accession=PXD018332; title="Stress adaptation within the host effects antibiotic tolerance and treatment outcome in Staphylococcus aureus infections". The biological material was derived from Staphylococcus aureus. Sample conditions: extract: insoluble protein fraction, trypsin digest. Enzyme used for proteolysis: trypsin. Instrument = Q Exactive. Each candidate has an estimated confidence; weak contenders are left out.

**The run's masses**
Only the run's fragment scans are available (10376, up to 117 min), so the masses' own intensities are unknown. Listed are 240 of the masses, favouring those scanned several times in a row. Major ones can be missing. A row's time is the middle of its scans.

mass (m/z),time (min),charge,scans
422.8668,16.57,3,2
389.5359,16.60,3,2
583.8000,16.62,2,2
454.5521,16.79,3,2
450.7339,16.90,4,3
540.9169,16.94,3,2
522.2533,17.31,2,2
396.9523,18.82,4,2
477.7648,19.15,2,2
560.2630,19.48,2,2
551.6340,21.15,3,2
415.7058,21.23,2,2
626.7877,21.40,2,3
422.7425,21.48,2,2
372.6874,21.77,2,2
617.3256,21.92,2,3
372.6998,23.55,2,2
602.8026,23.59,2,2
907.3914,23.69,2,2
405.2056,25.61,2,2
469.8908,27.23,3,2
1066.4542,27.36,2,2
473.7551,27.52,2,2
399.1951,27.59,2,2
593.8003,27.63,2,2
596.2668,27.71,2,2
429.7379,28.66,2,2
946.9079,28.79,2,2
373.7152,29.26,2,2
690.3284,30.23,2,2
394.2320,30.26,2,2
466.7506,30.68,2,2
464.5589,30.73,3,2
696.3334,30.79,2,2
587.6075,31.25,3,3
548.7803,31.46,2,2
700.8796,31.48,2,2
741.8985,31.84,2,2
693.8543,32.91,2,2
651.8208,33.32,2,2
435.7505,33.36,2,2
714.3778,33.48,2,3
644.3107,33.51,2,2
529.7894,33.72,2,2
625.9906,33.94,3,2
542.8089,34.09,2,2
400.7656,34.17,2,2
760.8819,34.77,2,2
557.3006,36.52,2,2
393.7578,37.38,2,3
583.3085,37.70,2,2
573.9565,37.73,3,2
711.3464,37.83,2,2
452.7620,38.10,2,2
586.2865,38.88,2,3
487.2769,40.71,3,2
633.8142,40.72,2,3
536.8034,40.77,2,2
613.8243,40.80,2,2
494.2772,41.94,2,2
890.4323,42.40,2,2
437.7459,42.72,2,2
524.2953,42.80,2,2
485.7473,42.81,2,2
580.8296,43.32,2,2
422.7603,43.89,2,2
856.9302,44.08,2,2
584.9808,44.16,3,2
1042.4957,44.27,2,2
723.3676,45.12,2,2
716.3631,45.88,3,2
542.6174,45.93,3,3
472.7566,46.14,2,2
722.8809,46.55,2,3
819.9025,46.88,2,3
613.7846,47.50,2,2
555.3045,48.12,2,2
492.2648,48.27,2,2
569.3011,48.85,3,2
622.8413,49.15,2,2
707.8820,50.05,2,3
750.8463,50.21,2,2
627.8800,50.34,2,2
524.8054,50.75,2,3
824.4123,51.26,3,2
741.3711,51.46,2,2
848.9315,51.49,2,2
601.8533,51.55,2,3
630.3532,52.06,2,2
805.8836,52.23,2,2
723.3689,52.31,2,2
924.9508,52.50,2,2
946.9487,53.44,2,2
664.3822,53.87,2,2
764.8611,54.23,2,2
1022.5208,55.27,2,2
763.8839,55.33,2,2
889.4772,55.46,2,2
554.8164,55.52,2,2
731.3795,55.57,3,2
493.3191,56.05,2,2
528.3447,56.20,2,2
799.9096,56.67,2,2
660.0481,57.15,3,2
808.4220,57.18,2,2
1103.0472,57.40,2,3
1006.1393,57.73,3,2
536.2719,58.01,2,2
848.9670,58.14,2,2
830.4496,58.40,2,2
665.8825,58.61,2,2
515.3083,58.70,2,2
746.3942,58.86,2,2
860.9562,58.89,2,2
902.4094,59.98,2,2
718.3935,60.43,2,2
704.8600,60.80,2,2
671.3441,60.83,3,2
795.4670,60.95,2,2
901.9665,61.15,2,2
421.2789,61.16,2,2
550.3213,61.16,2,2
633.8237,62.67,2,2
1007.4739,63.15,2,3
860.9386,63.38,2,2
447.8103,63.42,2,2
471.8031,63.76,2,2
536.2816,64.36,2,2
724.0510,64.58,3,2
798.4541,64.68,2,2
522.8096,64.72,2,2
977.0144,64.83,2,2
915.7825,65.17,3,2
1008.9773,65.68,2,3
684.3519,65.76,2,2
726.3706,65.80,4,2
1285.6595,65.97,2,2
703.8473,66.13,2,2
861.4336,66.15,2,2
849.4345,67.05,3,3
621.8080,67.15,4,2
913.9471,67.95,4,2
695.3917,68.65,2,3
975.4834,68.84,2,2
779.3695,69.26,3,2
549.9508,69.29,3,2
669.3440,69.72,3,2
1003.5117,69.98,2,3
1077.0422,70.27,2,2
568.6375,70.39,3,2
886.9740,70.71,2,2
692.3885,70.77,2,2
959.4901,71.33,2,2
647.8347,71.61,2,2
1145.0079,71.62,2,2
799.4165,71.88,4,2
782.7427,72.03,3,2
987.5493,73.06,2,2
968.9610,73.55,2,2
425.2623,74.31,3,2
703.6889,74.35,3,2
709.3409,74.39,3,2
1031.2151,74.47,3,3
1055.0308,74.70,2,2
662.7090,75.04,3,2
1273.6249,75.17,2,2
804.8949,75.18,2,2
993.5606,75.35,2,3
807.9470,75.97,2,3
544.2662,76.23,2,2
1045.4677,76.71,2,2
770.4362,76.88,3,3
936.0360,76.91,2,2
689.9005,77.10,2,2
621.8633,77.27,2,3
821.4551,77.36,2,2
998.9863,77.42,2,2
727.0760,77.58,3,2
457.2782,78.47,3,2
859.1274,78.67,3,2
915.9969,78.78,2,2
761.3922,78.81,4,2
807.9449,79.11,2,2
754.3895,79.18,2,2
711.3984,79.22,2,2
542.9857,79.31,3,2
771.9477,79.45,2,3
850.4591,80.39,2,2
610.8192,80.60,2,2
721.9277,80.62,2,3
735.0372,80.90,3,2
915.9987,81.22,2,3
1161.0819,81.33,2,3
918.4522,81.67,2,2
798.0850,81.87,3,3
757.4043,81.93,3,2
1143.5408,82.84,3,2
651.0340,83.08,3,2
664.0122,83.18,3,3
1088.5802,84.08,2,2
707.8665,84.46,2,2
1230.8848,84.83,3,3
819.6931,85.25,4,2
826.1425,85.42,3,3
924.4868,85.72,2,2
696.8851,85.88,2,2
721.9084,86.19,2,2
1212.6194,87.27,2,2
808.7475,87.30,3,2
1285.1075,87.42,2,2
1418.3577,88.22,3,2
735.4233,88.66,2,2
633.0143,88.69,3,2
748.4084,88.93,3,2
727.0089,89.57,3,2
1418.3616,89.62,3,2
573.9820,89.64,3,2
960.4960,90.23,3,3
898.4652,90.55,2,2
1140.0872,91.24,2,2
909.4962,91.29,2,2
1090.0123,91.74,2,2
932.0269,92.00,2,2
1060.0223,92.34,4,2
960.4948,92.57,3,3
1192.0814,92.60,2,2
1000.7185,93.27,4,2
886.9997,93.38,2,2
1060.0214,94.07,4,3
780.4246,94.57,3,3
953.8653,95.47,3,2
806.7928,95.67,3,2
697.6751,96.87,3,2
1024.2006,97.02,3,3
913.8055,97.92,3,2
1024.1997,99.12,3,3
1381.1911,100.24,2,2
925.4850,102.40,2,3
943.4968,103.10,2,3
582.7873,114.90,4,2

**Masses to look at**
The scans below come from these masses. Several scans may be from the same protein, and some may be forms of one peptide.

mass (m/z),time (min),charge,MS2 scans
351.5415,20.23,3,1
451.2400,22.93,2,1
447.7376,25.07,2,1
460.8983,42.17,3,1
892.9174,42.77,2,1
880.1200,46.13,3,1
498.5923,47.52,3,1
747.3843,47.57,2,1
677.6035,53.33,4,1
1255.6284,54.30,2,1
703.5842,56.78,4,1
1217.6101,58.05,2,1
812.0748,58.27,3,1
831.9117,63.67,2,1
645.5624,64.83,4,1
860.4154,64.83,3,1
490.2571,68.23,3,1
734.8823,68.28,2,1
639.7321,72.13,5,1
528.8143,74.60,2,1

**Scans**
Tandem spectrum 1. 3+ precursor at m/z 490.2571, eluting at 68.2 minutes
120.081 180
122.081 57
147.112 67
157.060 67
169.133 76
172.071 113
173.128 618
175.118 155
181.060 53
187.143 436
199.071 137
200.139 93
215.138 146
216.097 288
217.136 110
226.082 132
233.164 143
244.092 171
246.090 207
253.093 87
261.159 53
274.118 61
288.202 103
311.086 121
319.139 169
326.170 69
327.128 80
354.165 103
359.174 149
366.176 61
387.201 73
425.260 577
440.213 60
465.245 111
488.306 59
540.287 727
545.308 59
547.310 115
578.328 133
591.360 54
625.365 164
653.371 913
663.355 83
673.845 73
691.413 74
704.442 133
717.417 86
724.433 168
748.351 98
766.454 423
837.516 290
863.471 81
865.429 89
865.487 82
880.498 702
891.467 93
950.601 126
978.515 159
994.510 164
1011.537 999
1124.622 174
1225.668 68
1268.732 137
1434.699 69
Explained peaks: y1 +R (175.118); y2 +I (288.202); y3 +H (425.260); y4 +D (540.287); y5 +I (653.371); y6 +I (766.454); y7 +N (880.498); y8 +M (1011.537); y9 +I (1124.622); y10 +T (1225.668); b2 +NE (244.092); y7-NH3 (863.471); y8-NH3 (994.510); b2-H2O (226.082); b3-H2O (327.128); b4-H2O (440.213); a2 (216.097); internal TI-CO (187.143); internal TI (215.138); internal MN (246.090); internal DH (253.093); internal IMN (359.174); internal IDH (366.176)
Call: NETIMNIIDHIR
How sure: 99%
Probably co-isolated: SLGNFILVHDIIK [z=3] - y1 (147.112); y4 (488.306); y5 (625.365); y6 (724.433); y7 (837.516); y8 (950.601); y11 (1268.732)

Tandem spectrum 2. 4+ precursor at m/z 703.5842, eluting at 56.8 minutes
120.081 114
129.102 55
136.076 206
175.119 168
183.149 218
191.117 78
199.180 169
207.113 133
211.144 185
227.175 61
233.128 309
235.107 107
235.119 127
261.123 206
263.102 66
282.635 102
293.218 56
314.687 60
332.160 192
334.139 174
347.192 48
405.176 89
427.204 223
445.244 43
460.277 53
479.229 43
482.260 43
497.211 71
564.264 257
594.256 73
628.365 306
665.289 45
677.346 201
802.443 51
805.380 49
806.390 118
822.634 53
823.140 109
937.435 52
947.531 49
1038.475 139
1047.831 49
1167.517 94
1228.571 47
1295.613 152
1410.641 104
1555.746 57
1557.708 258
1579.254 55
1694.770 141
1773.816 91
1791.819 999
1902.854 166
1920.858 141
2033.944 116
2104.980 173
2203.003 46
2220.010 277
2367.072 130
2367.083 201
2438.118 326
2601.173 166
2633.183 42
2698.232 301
Explained peaks: y1 +R (175.119); y3 +HD (427.204); y4 +H (564.264); y4++ (282.635); y5 +I (677.346); y6 +E (806.390); y7 +M (937.435); y8 +T (1038.475); y9 +E (1167.517); y10 +K (1295.613); y11 +D (1410.641); y12 +F (1557.708); y13 +H (1694.770); y14 +P (1791.819); y15 +E (1920.858); y16 +L (2033.944); y17 +A (2104.980); y18 +D (2220.010); y19 +F (2367.083); y20 +A (2438.118); y21 +Y (2601.173); y22 +P (2698.232); b2 +LP (211.144); b4 +YA (445.244); y15-H2O (1902.854); a2 (183.149); internal YA-CO (207.113); internal PY-CO (233.128); internal YA (235.107); internal PH (235.119); internal PY (261.123); internal FD (263.102); internal PYA (332.160); internal AFD (334.139); internal AFDA (405.176); internal PYAF (479.229); internal PHFD (497.211); internal PYAFD (594.256); internal PYAFDA (665.289); imm. F (120.081); imm. Y (136.076)
Call: LPYAFDALEPHFDKETMEIHHDR
How sure: 99%

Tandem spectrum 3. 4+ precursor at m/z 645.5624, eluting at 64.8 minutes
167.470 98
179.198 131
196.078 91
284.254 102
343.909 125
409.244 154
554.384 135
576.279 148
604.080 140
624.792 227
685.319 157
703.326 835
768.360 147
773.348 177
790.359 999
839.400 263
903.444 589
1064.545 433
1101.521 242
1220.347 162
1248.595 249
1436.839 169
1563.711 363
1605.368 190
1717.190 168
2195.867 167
Explained peaks: y6 (703.326); y7 +S (790.359); y8 +L (903.444); b11 (1101.521); b12 +F (1248.595); b12++ (624.792); b14 +WE (1563.711); y6-H2O (685.319); b14-H2O++ (773.348); internal LFWE (576.279)
Call: NNGGGHLNHSLFWELLSPNSEEK
How sure: 90%

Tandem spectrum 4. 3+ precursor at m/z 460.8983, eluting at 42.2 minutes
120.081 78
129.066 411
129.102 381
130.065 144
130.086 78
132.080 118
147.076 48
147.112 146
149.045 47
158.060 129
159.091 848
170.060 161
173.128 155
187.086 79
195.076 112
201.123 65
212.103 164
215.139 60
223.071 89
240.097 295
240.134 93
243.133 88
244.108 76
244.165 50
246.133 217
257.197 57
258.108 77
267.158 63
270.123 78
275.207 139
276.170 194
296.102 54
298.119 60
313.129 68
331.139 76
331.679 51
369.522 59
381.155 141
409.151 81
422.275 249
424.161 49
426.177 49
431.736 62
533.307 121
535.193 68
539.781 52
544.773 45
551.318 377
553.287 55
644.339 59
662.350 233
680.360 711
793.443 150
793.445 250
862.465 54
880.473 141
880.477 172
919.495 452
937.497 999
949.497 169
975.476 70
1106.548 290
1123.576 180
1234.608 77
Explained peaks: y1 +K (147.112); y2 +K (275.207); y3 +F (422.275); y4 +E (551.318); y5 +E (680.360); y6 +L (793.445); y7 +S (880.477); y8 +G (937.497); y9 +W (1123.576); b2 +EQ (258.108); y1-H2O (129.102); y1-NH3 (130.086); y2-H2O (257.197); y4-H2O (533.307); y4-H2O++ (267.158); y5-H2O (662.350); y5-H2O++ (331.679); y7-H2O (862.465); y7-H2O++ (431.736); y8-H2O (919.495); y9-NH3 (1106.548); y9-H2O++ (553.287); y10-NH3 (1234.608); b2-H2O (240.097); b3-H2O (426.177); internal SL-CO (173.128); internal SL (201.123); internal LE-CO (215.139); internal LE (243.133); internal WG (244.108); internal FK (276.170); internal WGS-H2O (313.129); internal WGS (331.139); imm. F (120.081); imm. W (159.091)
Call: EQWGSLEEFKK
How sure: 99%

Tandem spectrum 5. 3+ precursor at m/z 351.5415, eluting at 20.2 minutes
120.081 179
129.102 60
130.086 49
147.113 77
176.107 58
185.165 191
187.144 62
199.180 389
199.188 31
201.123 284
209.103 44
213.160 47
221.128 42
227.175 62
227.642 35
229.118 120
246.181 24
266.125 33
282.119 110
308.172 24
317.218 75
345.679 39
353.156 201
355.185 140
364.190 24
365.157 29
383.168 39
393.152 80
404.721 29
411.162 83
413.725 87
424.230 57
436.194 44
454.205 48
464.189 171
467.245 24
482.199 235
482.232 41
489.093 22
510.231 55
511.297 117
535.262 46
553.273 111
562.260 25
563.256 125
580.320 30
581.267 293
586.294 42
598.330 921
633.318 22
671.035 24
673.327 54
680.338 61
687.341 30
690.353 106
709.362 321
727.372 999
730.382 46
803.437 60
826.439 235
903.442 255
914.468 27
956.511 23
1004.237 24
Explained peaks: y1 +K (147.113); y2 +V (246.181); y3 +A (317.218); y4++ +H (227.642); y5 +G (511.297); y6 +S (598.330); y7 +E (727.372); y7++ (364.190); y8 +V (826.439); y8++ (413.725); b2 +II (227.175); y1-H2O (129.102); y1-NH3 (130.086); y6-H2O (580.320); y7-H2O (709.362); y7-H2O++ (355.185); y8-H2O++ (404.721); a2 (199.180); internal IV-CO (185.165); internal VE-CO (201.123); internal HA (209.103); internal IV (213.160); internal VE (229.118); internal GHA (266.125); internal SGH (282.119); internal HAV (308.172); internal SGHA (353.156); internal ESGH (411.162)
Call: IIVESGHAVK
How sure: 99%

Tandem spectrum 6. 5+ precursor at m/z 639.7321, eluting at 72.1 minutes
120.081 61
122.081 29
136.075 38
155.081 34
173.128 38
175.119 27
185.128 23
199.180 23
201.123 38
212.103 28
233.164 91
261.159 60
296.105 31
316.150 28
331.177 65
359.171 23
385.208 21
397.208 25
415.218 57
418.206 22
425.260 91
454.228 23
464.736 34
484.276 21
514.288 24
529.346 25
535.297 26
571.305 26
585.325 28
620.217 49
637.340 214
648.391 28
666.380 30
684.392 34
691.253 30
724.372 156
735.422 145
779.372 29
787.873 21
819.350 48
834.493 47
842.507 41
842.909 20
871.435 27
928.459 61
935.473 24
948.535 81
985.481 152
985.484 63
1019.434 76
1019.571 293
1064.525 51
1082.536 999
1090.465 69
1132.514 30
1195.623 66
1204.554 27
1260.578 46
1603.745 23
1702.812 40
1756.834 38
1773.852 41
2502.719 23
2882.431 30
Explained peaks: y1 +R (175.119); y3 +HL (425.260); y5 +PD (637.340); y6 +S (724.372); y7 +F (871.435); y8 +G (928.459); y8++ (464.736); y9 +G (985.484); y10 +P (1082.536); y11 +I (1195.623); b2 +VT (201.123); b4 +VD (415.218); b5 +V (514.288); b6 +G (571.305); b7 +I (684.392); b16 (1702.812); b17 +A (1773.852); y10-H2O (1064.525); b4-H2O (397.208); b7-H2O (666.380); b16-H2O++ (842.909); b17-NH3 (1756.834); a2 (173.128); internal PG (155.081); internal IA (185.128); internal PGG (212.103); internal TVD (316.150); internal PGGF (359.171); internal DVGI (385.208); internal PEDYD (620.217); internal PEDYDA (691.253); imm. F (120.081); imm. Y (136.075)
Call: VTVDVGIAEAKPEDYDALLIPGGFSPDHLR
How sure: 98%

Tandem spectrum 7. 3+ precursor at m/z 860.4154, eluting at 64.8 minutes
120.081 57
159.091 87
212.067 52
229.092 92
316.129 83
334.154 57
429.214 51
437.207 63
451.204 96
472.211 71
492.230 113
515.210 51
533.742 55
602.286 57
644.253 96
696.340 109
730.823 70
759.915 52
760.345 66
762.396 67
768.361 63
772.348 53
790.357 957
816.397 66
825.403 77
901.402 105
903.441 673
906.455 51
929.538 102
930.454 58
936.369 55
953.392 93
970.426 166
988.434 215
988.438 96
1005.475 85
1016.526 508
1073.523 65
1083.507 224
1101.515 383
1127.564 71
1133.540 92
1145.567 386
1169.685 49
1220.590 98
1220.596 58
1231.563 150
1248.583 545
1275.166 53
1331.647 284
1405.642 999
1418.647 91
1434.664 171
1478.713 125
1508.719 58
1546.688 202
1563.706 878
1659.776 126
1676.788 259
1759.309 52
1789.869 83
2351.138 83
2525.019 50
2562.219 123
The same neutral mass as scan 3, at another charge and at about the same time. The peaks in common include scan 3's b11, b12, b14, y7 and y8.
Explained peaks: y4 (492.230); y7 +SPN (790.357); y8 +L (903.441); y9 +L (1016.526); y10 +E (1145.567); y11 +W (1331.647); y12 +F (1478.713); y21 (2351.138); b2 +NN (229.092); b9 (901.402); b9++ (451.204); b10 +S (988.434); b11 +L (1101.515); b12 +F (1248.583); b13 +W (1434.664); b14 +E (1563.706); b15 +L (1676.788); b16 +L (1789.869); y7-H2O (772.348); y10-H2O (1127.564); b2-NH3 (212.067); b10-H2O (970.426); b11-H2O (1083.507); b12-NH3 (1231.563); b14-NH3 (1546.688); b15-NH3 (1659.776); a11 (1073.523); a12 (1220.590); internal WE (316.129); internal FW (334.154); internal WEL (429.214); imm. F (120.081); imm. W (159.091)
Call: NNGGGHLNHSLFWELLSPNSEEK
How sure: 90%

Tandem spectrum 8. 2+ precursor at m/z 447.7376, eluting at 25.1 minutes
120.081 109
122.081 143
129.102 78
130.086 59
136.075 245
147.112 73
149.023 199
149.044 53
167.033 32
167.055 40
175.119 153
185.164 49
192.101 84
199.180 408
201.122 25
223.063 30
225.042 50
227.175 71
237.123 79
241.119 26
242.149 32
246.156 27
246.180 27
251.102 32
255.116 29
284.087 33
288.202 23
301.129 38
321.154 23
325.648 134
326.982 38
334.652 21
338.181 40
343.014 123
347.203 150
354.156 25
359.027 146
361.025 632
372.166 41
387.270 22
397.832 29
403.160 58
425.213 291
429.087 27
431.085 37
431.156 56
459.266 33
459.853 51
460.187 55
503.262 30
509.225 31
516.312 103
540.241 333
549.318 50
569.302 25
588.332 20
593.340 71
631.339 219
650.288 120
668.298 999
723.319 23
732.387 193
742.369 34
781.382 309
Explained peaks: y1 +R (175.119); y2 +Y (338.181); y3 +S (425.213); y4 +D (540.241); y5 +Q (668.298); y5++ (334.652); y6 +L (781.382); b2 +LL (227.175); y2-NH3 (321.154); y5-H2O (650.288); y5-H2O++ (325.648); a2 (199.180); internal LQ (242.149); internal SY (251.102); imm. Y (136.075)
Call: LLQDSYR
How sure: 99%
Probably co-isolated: YTDEVIR [z=2] - y2 (288.202); y3 (387.270); y4 (516.312); y5 (631.339); y6 (732.387)

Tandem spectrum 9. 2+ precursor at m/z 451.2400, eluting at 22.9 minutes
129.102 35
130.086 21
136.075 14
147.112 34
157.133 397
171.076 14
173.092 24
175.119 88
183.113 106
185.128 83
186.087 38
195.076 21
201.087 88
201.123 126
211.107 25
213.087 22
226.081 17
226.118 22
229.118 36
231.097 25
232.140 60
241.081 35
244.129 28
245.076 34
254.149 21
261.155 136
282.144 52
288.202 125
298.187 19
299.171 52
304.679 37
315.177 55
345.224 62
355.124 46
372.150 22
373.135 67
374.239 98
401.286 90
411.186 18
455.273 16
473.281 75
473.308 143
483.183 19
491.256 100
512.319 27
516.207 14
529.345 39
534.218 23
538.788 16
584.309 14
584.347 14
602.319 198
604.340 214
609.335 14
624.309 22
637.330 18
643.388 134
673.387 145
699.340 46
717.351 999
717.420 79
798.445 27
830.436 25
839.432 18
Explained peaks: y1 +R (175.119); y2 +G (232.140); y3 +I (345.224); y4 +Q (473.281); y5 +E (602.319); y6 +D (717.351); y7 +I (830.436); b2 +AI (185.128); y4-H2O (455.273); y5-H2O (584.309); y6-H2O (699.340); b3-H2O (282.144); b4-H2O (411.186); a2 (157.133); internal ID-CO (201.123); internal ID (229.118); internal DE (245.076); internal QIG (299.171); internal DEQ-H2O (355.124); internal DEQ (373.135)
Call: AIDEQIGR
How sure: 99%

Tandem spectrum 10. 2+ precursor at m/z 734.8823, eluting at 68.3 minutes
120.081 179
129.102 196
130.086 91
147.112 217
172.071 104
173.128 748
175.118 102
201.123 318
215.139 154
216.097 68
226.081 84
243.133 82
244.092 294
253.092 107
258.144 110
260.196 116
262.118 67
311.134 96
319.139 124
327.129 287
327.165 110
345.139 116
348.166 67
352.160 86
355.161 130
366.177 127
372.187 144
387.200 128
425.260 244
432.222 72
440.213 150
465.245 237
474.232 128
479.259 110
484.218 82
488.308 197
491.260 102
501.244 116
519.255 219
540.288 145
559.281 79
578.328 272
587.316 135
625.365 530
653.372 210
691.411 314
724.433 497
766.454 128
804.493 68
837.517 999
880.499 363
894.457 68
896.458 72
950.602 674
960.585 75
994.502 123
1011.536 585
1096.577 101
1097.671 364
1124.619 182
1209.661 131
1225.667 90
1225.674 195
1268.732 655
Same neutral mass as scan 1, in a different charge state and at about the same time. The peaks in common include scan 1's y3, y4, y5, y6, y7, y8, y9 and y10.
Explained peaks: y1 +R (175.118); y3 +HI (425.260); y4 +D (540.288); y5 +I (653.372); y6 +I (766.454); y7 +N (880.499); y8 +M (1011.536); y9 +I (1124.619); y10 +T (1225.674); b2 +NE (244.092); b3 +T (345.139); b2-H2O (226.081); b3-H2O (327.129); b4-H2O (440.213); a2 (216.097); internal IDH (366.177); internal IIDH (479.259)
Call: NETIMNIIDHIR
How sure: 99%
Probably co-isolated: SLGNFILVHDIIK [z=2] - y1 (147.112); b2 (201.123); b3 (258.144); y2 (260.196); b4 (372.187); y4 (488.308); b5 (519.255); y5 (625.365); y6 (724.433); y7 (837.517); y8 (950.602); b10 (1096.577); y9 (1097.671); b11 (1209.661); y11 (1268.732)

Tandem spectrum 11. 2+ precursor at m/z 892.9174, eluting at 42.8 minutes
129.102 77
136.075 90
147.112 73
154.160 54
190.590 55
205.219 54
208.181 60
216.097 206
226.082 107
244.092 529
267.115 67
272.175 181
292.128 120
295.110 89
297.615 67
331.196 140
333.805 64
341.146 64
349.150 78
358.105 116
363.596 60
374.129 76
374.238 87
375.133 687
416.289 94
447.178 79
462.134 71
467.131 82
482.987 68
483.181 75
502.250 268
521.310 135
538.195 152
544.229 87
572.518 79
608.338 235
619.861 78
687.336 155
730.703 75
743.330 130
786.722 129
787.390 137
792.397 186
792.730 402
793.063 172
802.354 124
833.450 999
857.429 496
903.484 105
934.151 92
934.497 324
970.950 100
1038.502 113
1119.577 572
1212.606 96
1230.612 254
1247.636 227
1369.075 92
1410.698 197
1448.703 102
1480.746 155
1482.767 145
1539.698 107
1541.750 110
Explained peaks: y1 +K (147.112); y3 +NI (374.238); y4 +F (521.310); y5 +S (608.338); y7 +PQ (833.450); y8 +T (934.497); y10 +GQ (1119.577); y11 +Q (1247.636); y12 +Y (1410.698); y13 +M (1541.750); b2 +NE (244.092); b3 +M (375.133); b4 +Y (538.195); y1-H2O (129.102); y11-NH3 (1230.612); b2-H2O (226.082); b3-NH3 (358.105); a2 (216.097); internal MY-CO (267.115); internal YQ (292.128); internal MY (295.110); internal YQG (349.150); imm. Y (136.075)
Call: NEMYQGQTPQSFNIK
How sure: 99%

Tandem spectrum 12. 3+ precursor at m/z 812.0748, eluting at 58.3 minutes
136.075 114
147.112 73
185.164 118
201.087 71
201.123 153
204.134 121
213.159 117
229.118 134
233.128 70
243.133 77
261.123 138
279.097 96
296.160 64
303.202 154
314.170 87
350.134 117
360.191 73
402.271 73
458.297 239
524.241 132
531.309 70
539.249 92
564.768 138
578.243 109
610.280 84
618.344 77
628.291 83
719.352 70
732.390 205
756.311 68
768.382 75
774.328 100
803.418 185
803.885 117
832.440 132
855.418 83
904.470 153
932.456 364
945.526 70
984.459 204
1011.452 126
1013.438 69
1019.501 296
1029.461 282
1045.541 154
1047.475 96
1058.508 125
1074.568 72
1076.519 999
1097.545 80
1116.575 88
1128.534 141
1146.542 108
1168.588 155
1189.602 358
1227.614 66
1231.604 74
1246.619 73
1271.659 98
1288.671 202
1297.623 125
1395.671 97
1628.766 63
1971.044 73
Explained peaks: y1 +K (147.112); y2 +G (204.134); y3 +V (303.202); y4 +V (402.271); y5 +E (531.309); y6 +S (618.344); y7 +N (732.390); y8 +A (803.418); y9 +T (904.470); y10 +D (1019.501); y11 +G (1076.519); y12 +I (1189.602); y13 +V (1288.671); b2 +EA (201.087); b3 +L (314.170); b6 +ENA (628.291); b10 (1047.475); b11 +V (1146.542); y11-H2O (1058.508); b3-H2O (296.160); b5-H2O (539.249); b6-H2O (610.280); b10-H2O (1029.461); b11-H2O (1128.534); internal VI-CO (185.164); internal TV (201.123); internal VI (213.159); internal EV (229.118); internal LE (243.133)
Call: EALENAGFNTVVIGDTANSEVVGK
How sure: 99%

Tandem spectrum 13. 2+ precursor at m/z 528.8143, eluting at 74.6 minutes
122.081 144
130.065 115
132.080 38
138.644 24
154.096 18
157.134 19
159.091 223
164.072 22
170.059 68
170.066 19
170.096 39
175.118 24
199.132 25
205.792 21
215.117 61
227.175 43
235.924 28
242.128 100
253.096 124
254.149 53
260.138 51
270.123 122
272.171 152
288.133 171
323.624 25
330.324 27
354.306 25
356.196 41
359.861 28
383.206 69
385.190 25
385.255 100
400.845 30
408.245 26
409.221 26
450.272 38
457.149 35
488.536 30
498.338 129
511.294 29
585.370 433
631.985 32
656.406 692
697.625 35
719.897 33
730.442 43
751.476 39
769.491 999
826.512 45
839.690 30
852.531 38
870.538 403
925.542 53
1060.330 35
Explained peaks: y1 +R (175.118); y2 +P (272.171); y3 +L (385.255); y4 +I (498.338)
Call: [+42.0106]-M[+15.9949]LKQILPR
How sure: 40%

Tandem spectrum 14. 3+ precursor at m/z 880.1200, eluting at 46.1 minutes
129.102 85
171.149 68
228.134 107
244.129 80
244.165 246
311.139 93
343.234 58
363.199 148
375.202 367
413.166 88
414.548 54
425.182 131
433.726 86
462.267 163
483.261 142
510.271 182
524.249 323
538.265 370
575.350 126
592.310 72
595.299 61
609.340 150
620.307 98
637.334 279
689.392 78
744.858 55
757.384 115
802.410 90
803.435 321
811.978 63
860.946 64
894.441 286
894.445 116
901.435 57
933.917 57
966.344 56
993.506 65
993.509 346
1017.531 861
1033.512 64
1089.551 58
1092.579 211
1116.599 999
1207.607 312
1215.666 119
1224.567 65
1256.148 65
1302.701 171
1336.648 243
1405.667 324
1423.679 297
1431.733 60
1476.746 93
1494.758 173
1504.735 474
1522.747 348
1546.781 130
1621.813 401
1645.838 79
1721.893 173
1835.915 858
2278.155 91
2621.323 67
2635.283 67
Explained peaks: y3 +TSR (363.199); y4 +V (462.267); y5 +I (575.350); y6 +N (689.392); y7 +N (803.435); y9 +VD (1017.531); y10 +V (1116.599); y11 +V (1215.666); y12 +S (1302.701); y13 +E (1431.733); y14 +D (1546.781); y15 +V (1645.838); b2 +KD (244.129); b8 (757.384); b9 +H (894.441); b10 +V (993.509); b11 +V (1092.579); b12 +D (1207.607); b13 +E (1336.648); b14 +S (1423.679); b15 +V (1522.747); b16 +V (1621.813); b17++ +V (860.946); b18 +D (1835.915); y8-NH3 (901.435); y21-NH3++ (1089.551); b12-H2O++ (595.299); b14-H2O (1405.667); b15-H2O (1504.735); b16-H2O++ (802.410); a15 (1494.758); internal NI (228.134)
Call: KDLSNAGAHVVDESVVVDNNIVTSR
How sure: 99%

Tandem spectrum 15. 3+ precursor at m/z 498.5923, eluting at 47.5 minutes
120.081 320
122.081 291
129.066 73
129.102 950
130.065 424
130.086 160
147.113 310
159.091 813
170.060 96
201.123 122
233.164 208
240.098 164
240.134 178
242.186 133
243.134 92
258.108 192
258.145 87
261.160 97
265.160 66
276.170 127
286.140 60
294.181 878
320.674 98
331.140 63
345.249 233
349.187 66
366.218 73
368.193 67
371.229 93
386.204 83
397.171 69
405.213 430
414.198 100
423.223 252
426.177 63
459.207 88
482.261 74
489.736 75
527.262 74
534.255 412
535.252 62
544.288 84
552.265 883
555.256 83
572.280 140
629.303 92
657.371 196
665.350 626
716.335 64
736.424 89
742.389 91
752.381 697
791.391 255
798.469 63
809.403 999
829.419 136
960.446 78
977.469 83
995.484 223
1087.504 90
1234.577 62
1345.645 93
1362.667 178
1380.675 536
Explained peaks: y1 +K (147.113); y2 +F (294.181); y3 +E (423.223); y4 +E (552.265); y5 +L (665.350); y6 +S (752.381); y7 +G (809.403); y8 +W (995.484); y11 +KEQ (1380.675); b2 +IK (242.186); b3 +E (371.229); b6 +QWG (742.389); b7 +S (829.419); y1-H2O (129.102); y1-NH3 (130.086); y2-H2O (276.170); y3-H2O (405.213); y4-H2O (534.255); y7-H2O (791.391); y8-H2O (977.469); y8-NH3++ (489.736); y10-H2O (1234.577); y11-H2O (1362.667); b4-NH3 (482.261); internal SL (201.123); internal EQ-H2O (240.098); internal KE-H2O (240.134); internal LE (243.134); internal EQ (258.108); internal KE (258.145); internal WGS (331.140); internal KEQ-H2O (368.193); internal KEQ (386.204); internal SLEE (459.207); internal KEQW (572.280); imm. F (120.081); imm. W (159.091)
Call: IKEQWGSLEEFK
How sure: 99%

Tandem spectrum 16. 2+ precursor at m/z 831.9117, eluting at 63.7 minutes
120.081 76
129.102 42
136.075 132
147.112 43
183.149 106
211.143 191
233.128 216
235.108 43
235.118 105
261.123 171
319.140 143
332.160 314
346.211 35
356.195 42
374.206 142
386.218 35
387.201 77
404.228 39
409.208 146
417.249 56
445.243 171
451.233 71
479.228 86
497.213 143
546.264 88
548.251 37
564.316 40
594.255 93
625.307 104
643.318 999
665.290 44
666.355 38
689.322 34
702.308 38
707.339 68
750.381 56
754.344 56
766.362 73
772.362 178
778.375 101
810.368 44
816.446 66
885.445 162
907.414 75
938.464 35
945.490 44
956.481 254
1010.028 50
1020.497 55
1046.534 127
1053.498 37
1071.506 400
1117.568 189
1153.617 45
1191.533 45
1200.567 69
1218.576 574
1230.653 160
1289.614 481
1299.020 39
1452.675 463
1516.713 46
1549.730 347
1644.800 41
Relative to scan 2, this peptide measures about 1148.50 Da lighter. The peaks in common include scan 2's b2 and b4. Moved by the same mass: scan 2's y10 to 147.112 (y1 here), y12 to 409.208 (y3 here), y13 to 546.264 (y4 here), y14 to 643.318 (y5 here), y15 to 772.362 (y6 here).
Explained peaks: y1 +K (147.112); y3 +FD (409.208); y4 +H (546.264); y5 +P (643.318); y6 +E (772.362); y7 +L (885.445); y8 +A (956.481); y9 +D (1071.506); y10 +F (1218.576); y11 +A (1289.614); y12 +Y (1452.675); y13 +P (1549.730); b2 +LP (211.143); b3 +Y (374.206); b4 +A (445.243); b6 +FD (707.339); b7 +A (778.375); b9 +LE (1020.497); b13 (1516.713); y1-H2O (129.102); y5-H2O (625.307); y6-H2O (754.344); y8-H2O (938.464); y9-H2O (1053.498); y10-H2O (1200.567); y13-H2O++ (766.362); b3-H2O (356.195); b6-H2O (689.322); a2 (183.149); a3 (346.211); a4 (417.249); a7 (750.381); internal PY-CO (233.128); internal YA (235.108); internal PH (235.118); internal PY (261.123); internal PYA (332.160); internal PYAF (479.228); internal PHFD (497.213); internal PYAFD (594.255); internal PYAFDA (665.290); imm. F (120.081); imm. Y (136.075)
Call: LPYAFDALEPHFDK
How sure: 99%

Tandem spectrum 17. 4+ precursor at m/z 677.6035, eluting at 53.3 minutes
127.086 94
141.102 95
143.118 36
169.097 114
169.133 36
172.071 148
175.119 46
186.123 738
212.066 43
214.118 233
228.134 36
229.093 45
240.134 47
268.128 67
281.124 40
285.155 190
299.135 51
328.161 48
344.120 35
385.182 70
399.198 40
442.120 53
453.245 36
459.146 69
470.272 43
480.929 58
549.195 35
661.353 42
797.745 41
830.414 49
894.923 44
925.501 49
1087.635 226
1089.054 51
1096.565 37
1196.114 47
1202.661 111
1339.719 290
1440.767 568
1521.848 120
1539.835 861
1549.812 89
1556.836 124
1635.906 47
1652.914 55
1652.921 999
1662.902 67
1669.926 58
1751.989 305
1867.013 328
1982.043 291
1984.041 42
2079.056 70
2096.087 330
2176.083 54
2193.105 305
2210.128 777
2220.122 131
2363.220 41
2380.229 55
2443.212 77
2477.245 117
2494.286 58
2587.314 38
Explained peaks: y1 +R (175.119); y9 (1087.635); y10 +D (1202.661); y11 +H (1339.719); y12 +T (1440.767); y12+++ (480.929); y13 +V (1539.835); y14 +I (1652.921); y15 +V (1751.989); y16 +D (1867.013); y17 +D (1982.043); y17+++ (661.353); y18 +N (2096.087); y19 +N (2210.128); y21 +GI (2380.229); y22 +N (2494.286); b2 +NV (214.118); b3 +N (328.161); b4 +G (385.182); y14-NH3 (1635.906); y16-NH3++ (925.501); y18-NH3 (2079.056); y19-NH3 (2193.105); y19-H2O++ (1096.565); y21-NH3 (2363.220); y22-NH3 (2477.245); a2 (186.123); internal NG (172.071); internal IN (228.134); internal NN (229.093); internal NGI (285.155); internal NND (344.120); internal NGIN (399.198); internal NNDD (459.146)
Call: NVNGINNDDVIVTHDAVRPFLTQR
How sure: 99%

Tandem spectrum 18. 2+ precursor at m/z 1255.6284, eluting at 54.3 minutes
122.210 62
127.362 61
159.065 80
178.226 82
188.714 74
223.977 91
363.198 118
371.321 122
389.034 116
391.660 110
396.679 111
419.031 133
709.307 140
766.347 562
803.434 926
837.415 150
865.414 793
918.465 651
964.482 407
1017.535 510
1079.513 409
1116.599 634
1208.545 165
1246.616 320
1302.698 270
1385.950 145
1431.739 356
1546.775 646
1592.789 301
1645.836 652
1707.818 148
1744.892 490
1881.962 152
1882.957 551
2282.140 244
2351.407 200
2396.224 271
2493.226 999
Compared with scan 14, this peptide measures about 128.10 Da lighter. Shared peaks include that scan's y3, y7, y9, y10, y12, y13, y14 and y15. Shifted by that mass: scan 14's b9 to 766.347 (b8 here), b10 to 865.414 (b9 here), b11 to 964.482 (b10 here), b12 to 1079.513 (b11 here), b13 to 1208.545 (b12 here).
Explained peaks: y3 +TSR (363.198); y7 (803.434); y8 +D (918.465); y9 +V (1017.535); y10 +V (1116.599); y12 +SV (1302.698); y13 +E (1431.739); y14 +D (1546.775); y15 +V (1645.836); y16 +V (1744.892); y17 +H (1881.962); y22 (2282.140); b8 (766.347); b9 +V (865.414); b10 +V (964.482); b11 +D (1079.513); b12 +E (1208.545); b16 (1592.789); b17 +D (1707.818); a9 (837.415); prec-H2O++ (1246.616)
Call: DLSNAGAHVVDESVVVDNNIVTSR
How sure: 99%

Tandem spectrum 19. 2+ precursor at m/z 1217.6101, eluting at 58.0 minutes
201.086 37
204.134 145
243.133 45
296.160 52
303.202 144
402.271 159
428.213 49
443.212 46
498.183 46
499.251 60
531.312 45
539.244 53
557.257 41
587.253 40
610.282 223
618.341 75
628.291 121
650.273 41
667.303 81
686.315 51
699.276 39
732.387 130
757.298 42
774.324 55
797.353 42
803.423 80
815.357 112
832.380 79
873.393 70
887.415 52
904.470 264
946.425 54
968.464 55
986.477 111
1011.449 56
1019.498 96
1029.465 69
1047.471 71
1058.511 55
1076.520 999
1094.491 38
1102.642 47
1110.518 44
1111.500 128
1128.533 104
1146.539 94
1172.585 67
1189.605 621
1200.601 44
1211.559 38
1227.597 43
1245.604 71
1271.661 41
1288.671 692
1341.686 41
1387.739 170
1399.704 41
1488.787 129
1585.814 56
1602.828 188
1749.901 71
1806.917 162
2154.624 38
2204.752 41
Same neutral mass as scan 12, in a different charge state and at about the same time. Recurring here: that scan's y6, y7, y8, y9, y10, y11, y12 and y13.
Explained peaks: y2 +GK (204.134); y3 +V (303.202); y4 +V (402.271); y5 +E (531.312); y6 +S (618.341); y7 +N (732.387); y8 +A (803.423); y9 +T (904.470); y10 +D (1019.498); y11 +G (1076.520); y12 +I (1189.605); y13 +V (1288.671); y14 +V (1387.739); y15 +T (1488.787); y16 +N (1602.828); y17 +F (1749.901); y18 +G (1806.917); b2 +EA (201.086); b4 +LE (443.212); b5 +N (557.257); b6 +A (628.291); b8 +GF (832.380); b9 +N (946.425); b10 +T (1047.471); b11 +V (1146.539); b12 +V (1245.604); y11-H2O (1058.511); y12-NH3 (1172.585); y16-NH3 (1585.814); b3-H2O (296.160); b5-H2O (539.244); b6-H2O (610.282); b7-H2O (667.303); b8-NH3 (815.357); b10-H2O (1029.465); b11-H2O (1128.533); b12-H2O (1227.597); internal LE (243.133); internal ALEN (428.213)
Call: EALENAGFNTVVIGDTANSEVVGK
How sure: 99%

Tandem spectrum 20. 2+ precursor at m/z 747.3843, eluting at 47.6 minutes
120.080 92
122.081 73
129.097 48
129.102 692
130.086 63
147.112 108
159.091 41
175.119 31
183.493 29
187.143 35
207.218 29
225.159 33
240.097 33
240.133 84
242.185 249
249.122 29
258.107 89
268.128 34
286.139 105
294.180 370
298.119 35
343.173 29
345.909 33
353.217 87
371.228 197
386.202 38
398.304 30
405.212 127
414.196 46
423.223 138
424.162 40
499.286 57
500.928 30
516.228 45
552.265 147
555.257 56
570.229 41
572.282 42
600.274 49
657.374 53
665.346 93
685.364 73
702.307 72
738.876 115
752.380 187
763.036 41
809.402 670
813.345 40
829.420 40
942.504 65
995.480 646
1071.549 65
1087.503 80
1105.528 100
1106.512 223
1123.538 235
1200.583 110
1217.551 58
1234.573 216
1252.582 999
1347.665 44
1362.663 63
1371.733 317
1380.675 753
The same neutral mass as scan 15, at another charge and at about the same time. Shared peaks include scan 15's y2, y3, y4, y5, y6, y7, y8 and y11.
Explained peaks: y1 +K (147.112); y2 +F (294.180); y3 +E (423.223); y4 +E (552.265); y5 +L (665.346); y6 +S (752.380); y7 +G (809.402); y8 +W (995.480); y9 +Q (1123.538); y10 +E (1252.582); y11 +K (1380.675); b2 +IK (242.185); b3 +E (371.228); b4 +Q (499.286); b5 +W (685.364); b7 +GS (829.420); b8 +L (942.504); b9 +E (1071.549); b10 +E (1200.583); b11 +F (1347.665); y1-H2O (129.102); y1-NH3 (130.086); y3-H2O (405.212); y9-H2O (1105.528); y9-NH3 (1106.512); y10-H2O (1234.573); y11-H2O (1362.663); b2-NH3 (225.159); b3-H2O (353.217); a5 (657.374); prec-NH3++ (738.876); internal EQ-H2O (240.097); internal EQ (258.107); internal KEQ (386.202); internal KEQW (572.282); imm. F (120.080); imm. W (159.091)
Call: IKEQWGSLEEFK
How sure: 99%

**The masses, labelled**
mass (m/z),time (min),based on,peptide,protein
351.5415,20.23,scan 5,IIVESGHAVK,tarI2
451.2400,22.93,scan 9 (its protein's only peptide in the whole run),AIDEQIGR,Membrane protein (A0AB74PZW7) (rests on one peptide)
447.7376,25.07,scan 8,LLQDSYR,tarI2
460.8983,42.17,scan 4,EQWGSLEEFKK,sodA
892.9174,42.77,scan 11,NEMYQGQTPQSFNIK,tarI2
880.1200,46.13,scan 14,KDLSNAGAHVVDESVVVDNNIVTSR,SAV1875
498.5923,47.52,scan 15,IKEQWGSLEEFK,sodA
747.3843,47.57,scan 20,IKEQWGSLEEFK,sodA
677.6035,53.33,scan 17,NVNGINNDDVIVTHDAVRPFLTQR,tarI2
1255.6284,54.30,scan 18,DLSNAGAHVVDESVVVDNNIVTSR,SAV1875
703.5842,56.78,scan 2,LPYAFDALEPHFDKETMEIHHDR,sodA
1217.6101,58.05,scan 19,EALENAGFNTVVIGDTANSEVVGK,SAV1875
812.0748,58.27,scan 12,EALENAGFNTVVIGDTANSEVVGK,SAV1875
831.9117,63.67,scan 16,LPYAFDALEPHFDK,sodA
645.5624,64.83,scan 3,NNGGGHLNHSLFWELLSPNSEEK,sodA
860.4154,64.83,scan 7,NNGGGHLNHSLFWELLSPNSEEK,sodA
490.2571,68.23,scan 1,NETIMNIIDHIR,tarI2
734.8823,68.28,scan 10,NETIMNIIDHIR,tarI2
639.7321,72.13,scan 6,VTVDVGIAEAKPEDYDALLIPGGFSPDHLR,SAV1875
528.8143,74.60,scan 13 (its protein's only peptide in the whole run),[+42.0106]-M[+15.9949]LKQILPR (only a guess),"Membrane protein (A0A224B470), if the peptide is right (rests on one peptide)"

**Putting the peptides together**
- Scans 1, 5, 8, 10, 11 and 17: 5 peptides of Ribitol-5-phosphate cytidylyltransferase 2 (tarI2, P65176). These scans cover residues 85-120, 161-182 and 198-207 of its 238 residues.
- Scans 2, 3, 4, 7, 15, 16 and 20: 5 peptides of Superoxide dismutase [Mn/Fe] 1 (sodA, P0A0J1). These scans cover residues 8-30, 73-95 and 102-114 of its 199 residues.
- Scans 6, 12, 14, 18 and 19: 4 peptides of Uncharacterized protein SAV1875 (SAV1875, P0A0K0). These scans cover residues 23-46, 51-80 and 130-154 of its 171 residues.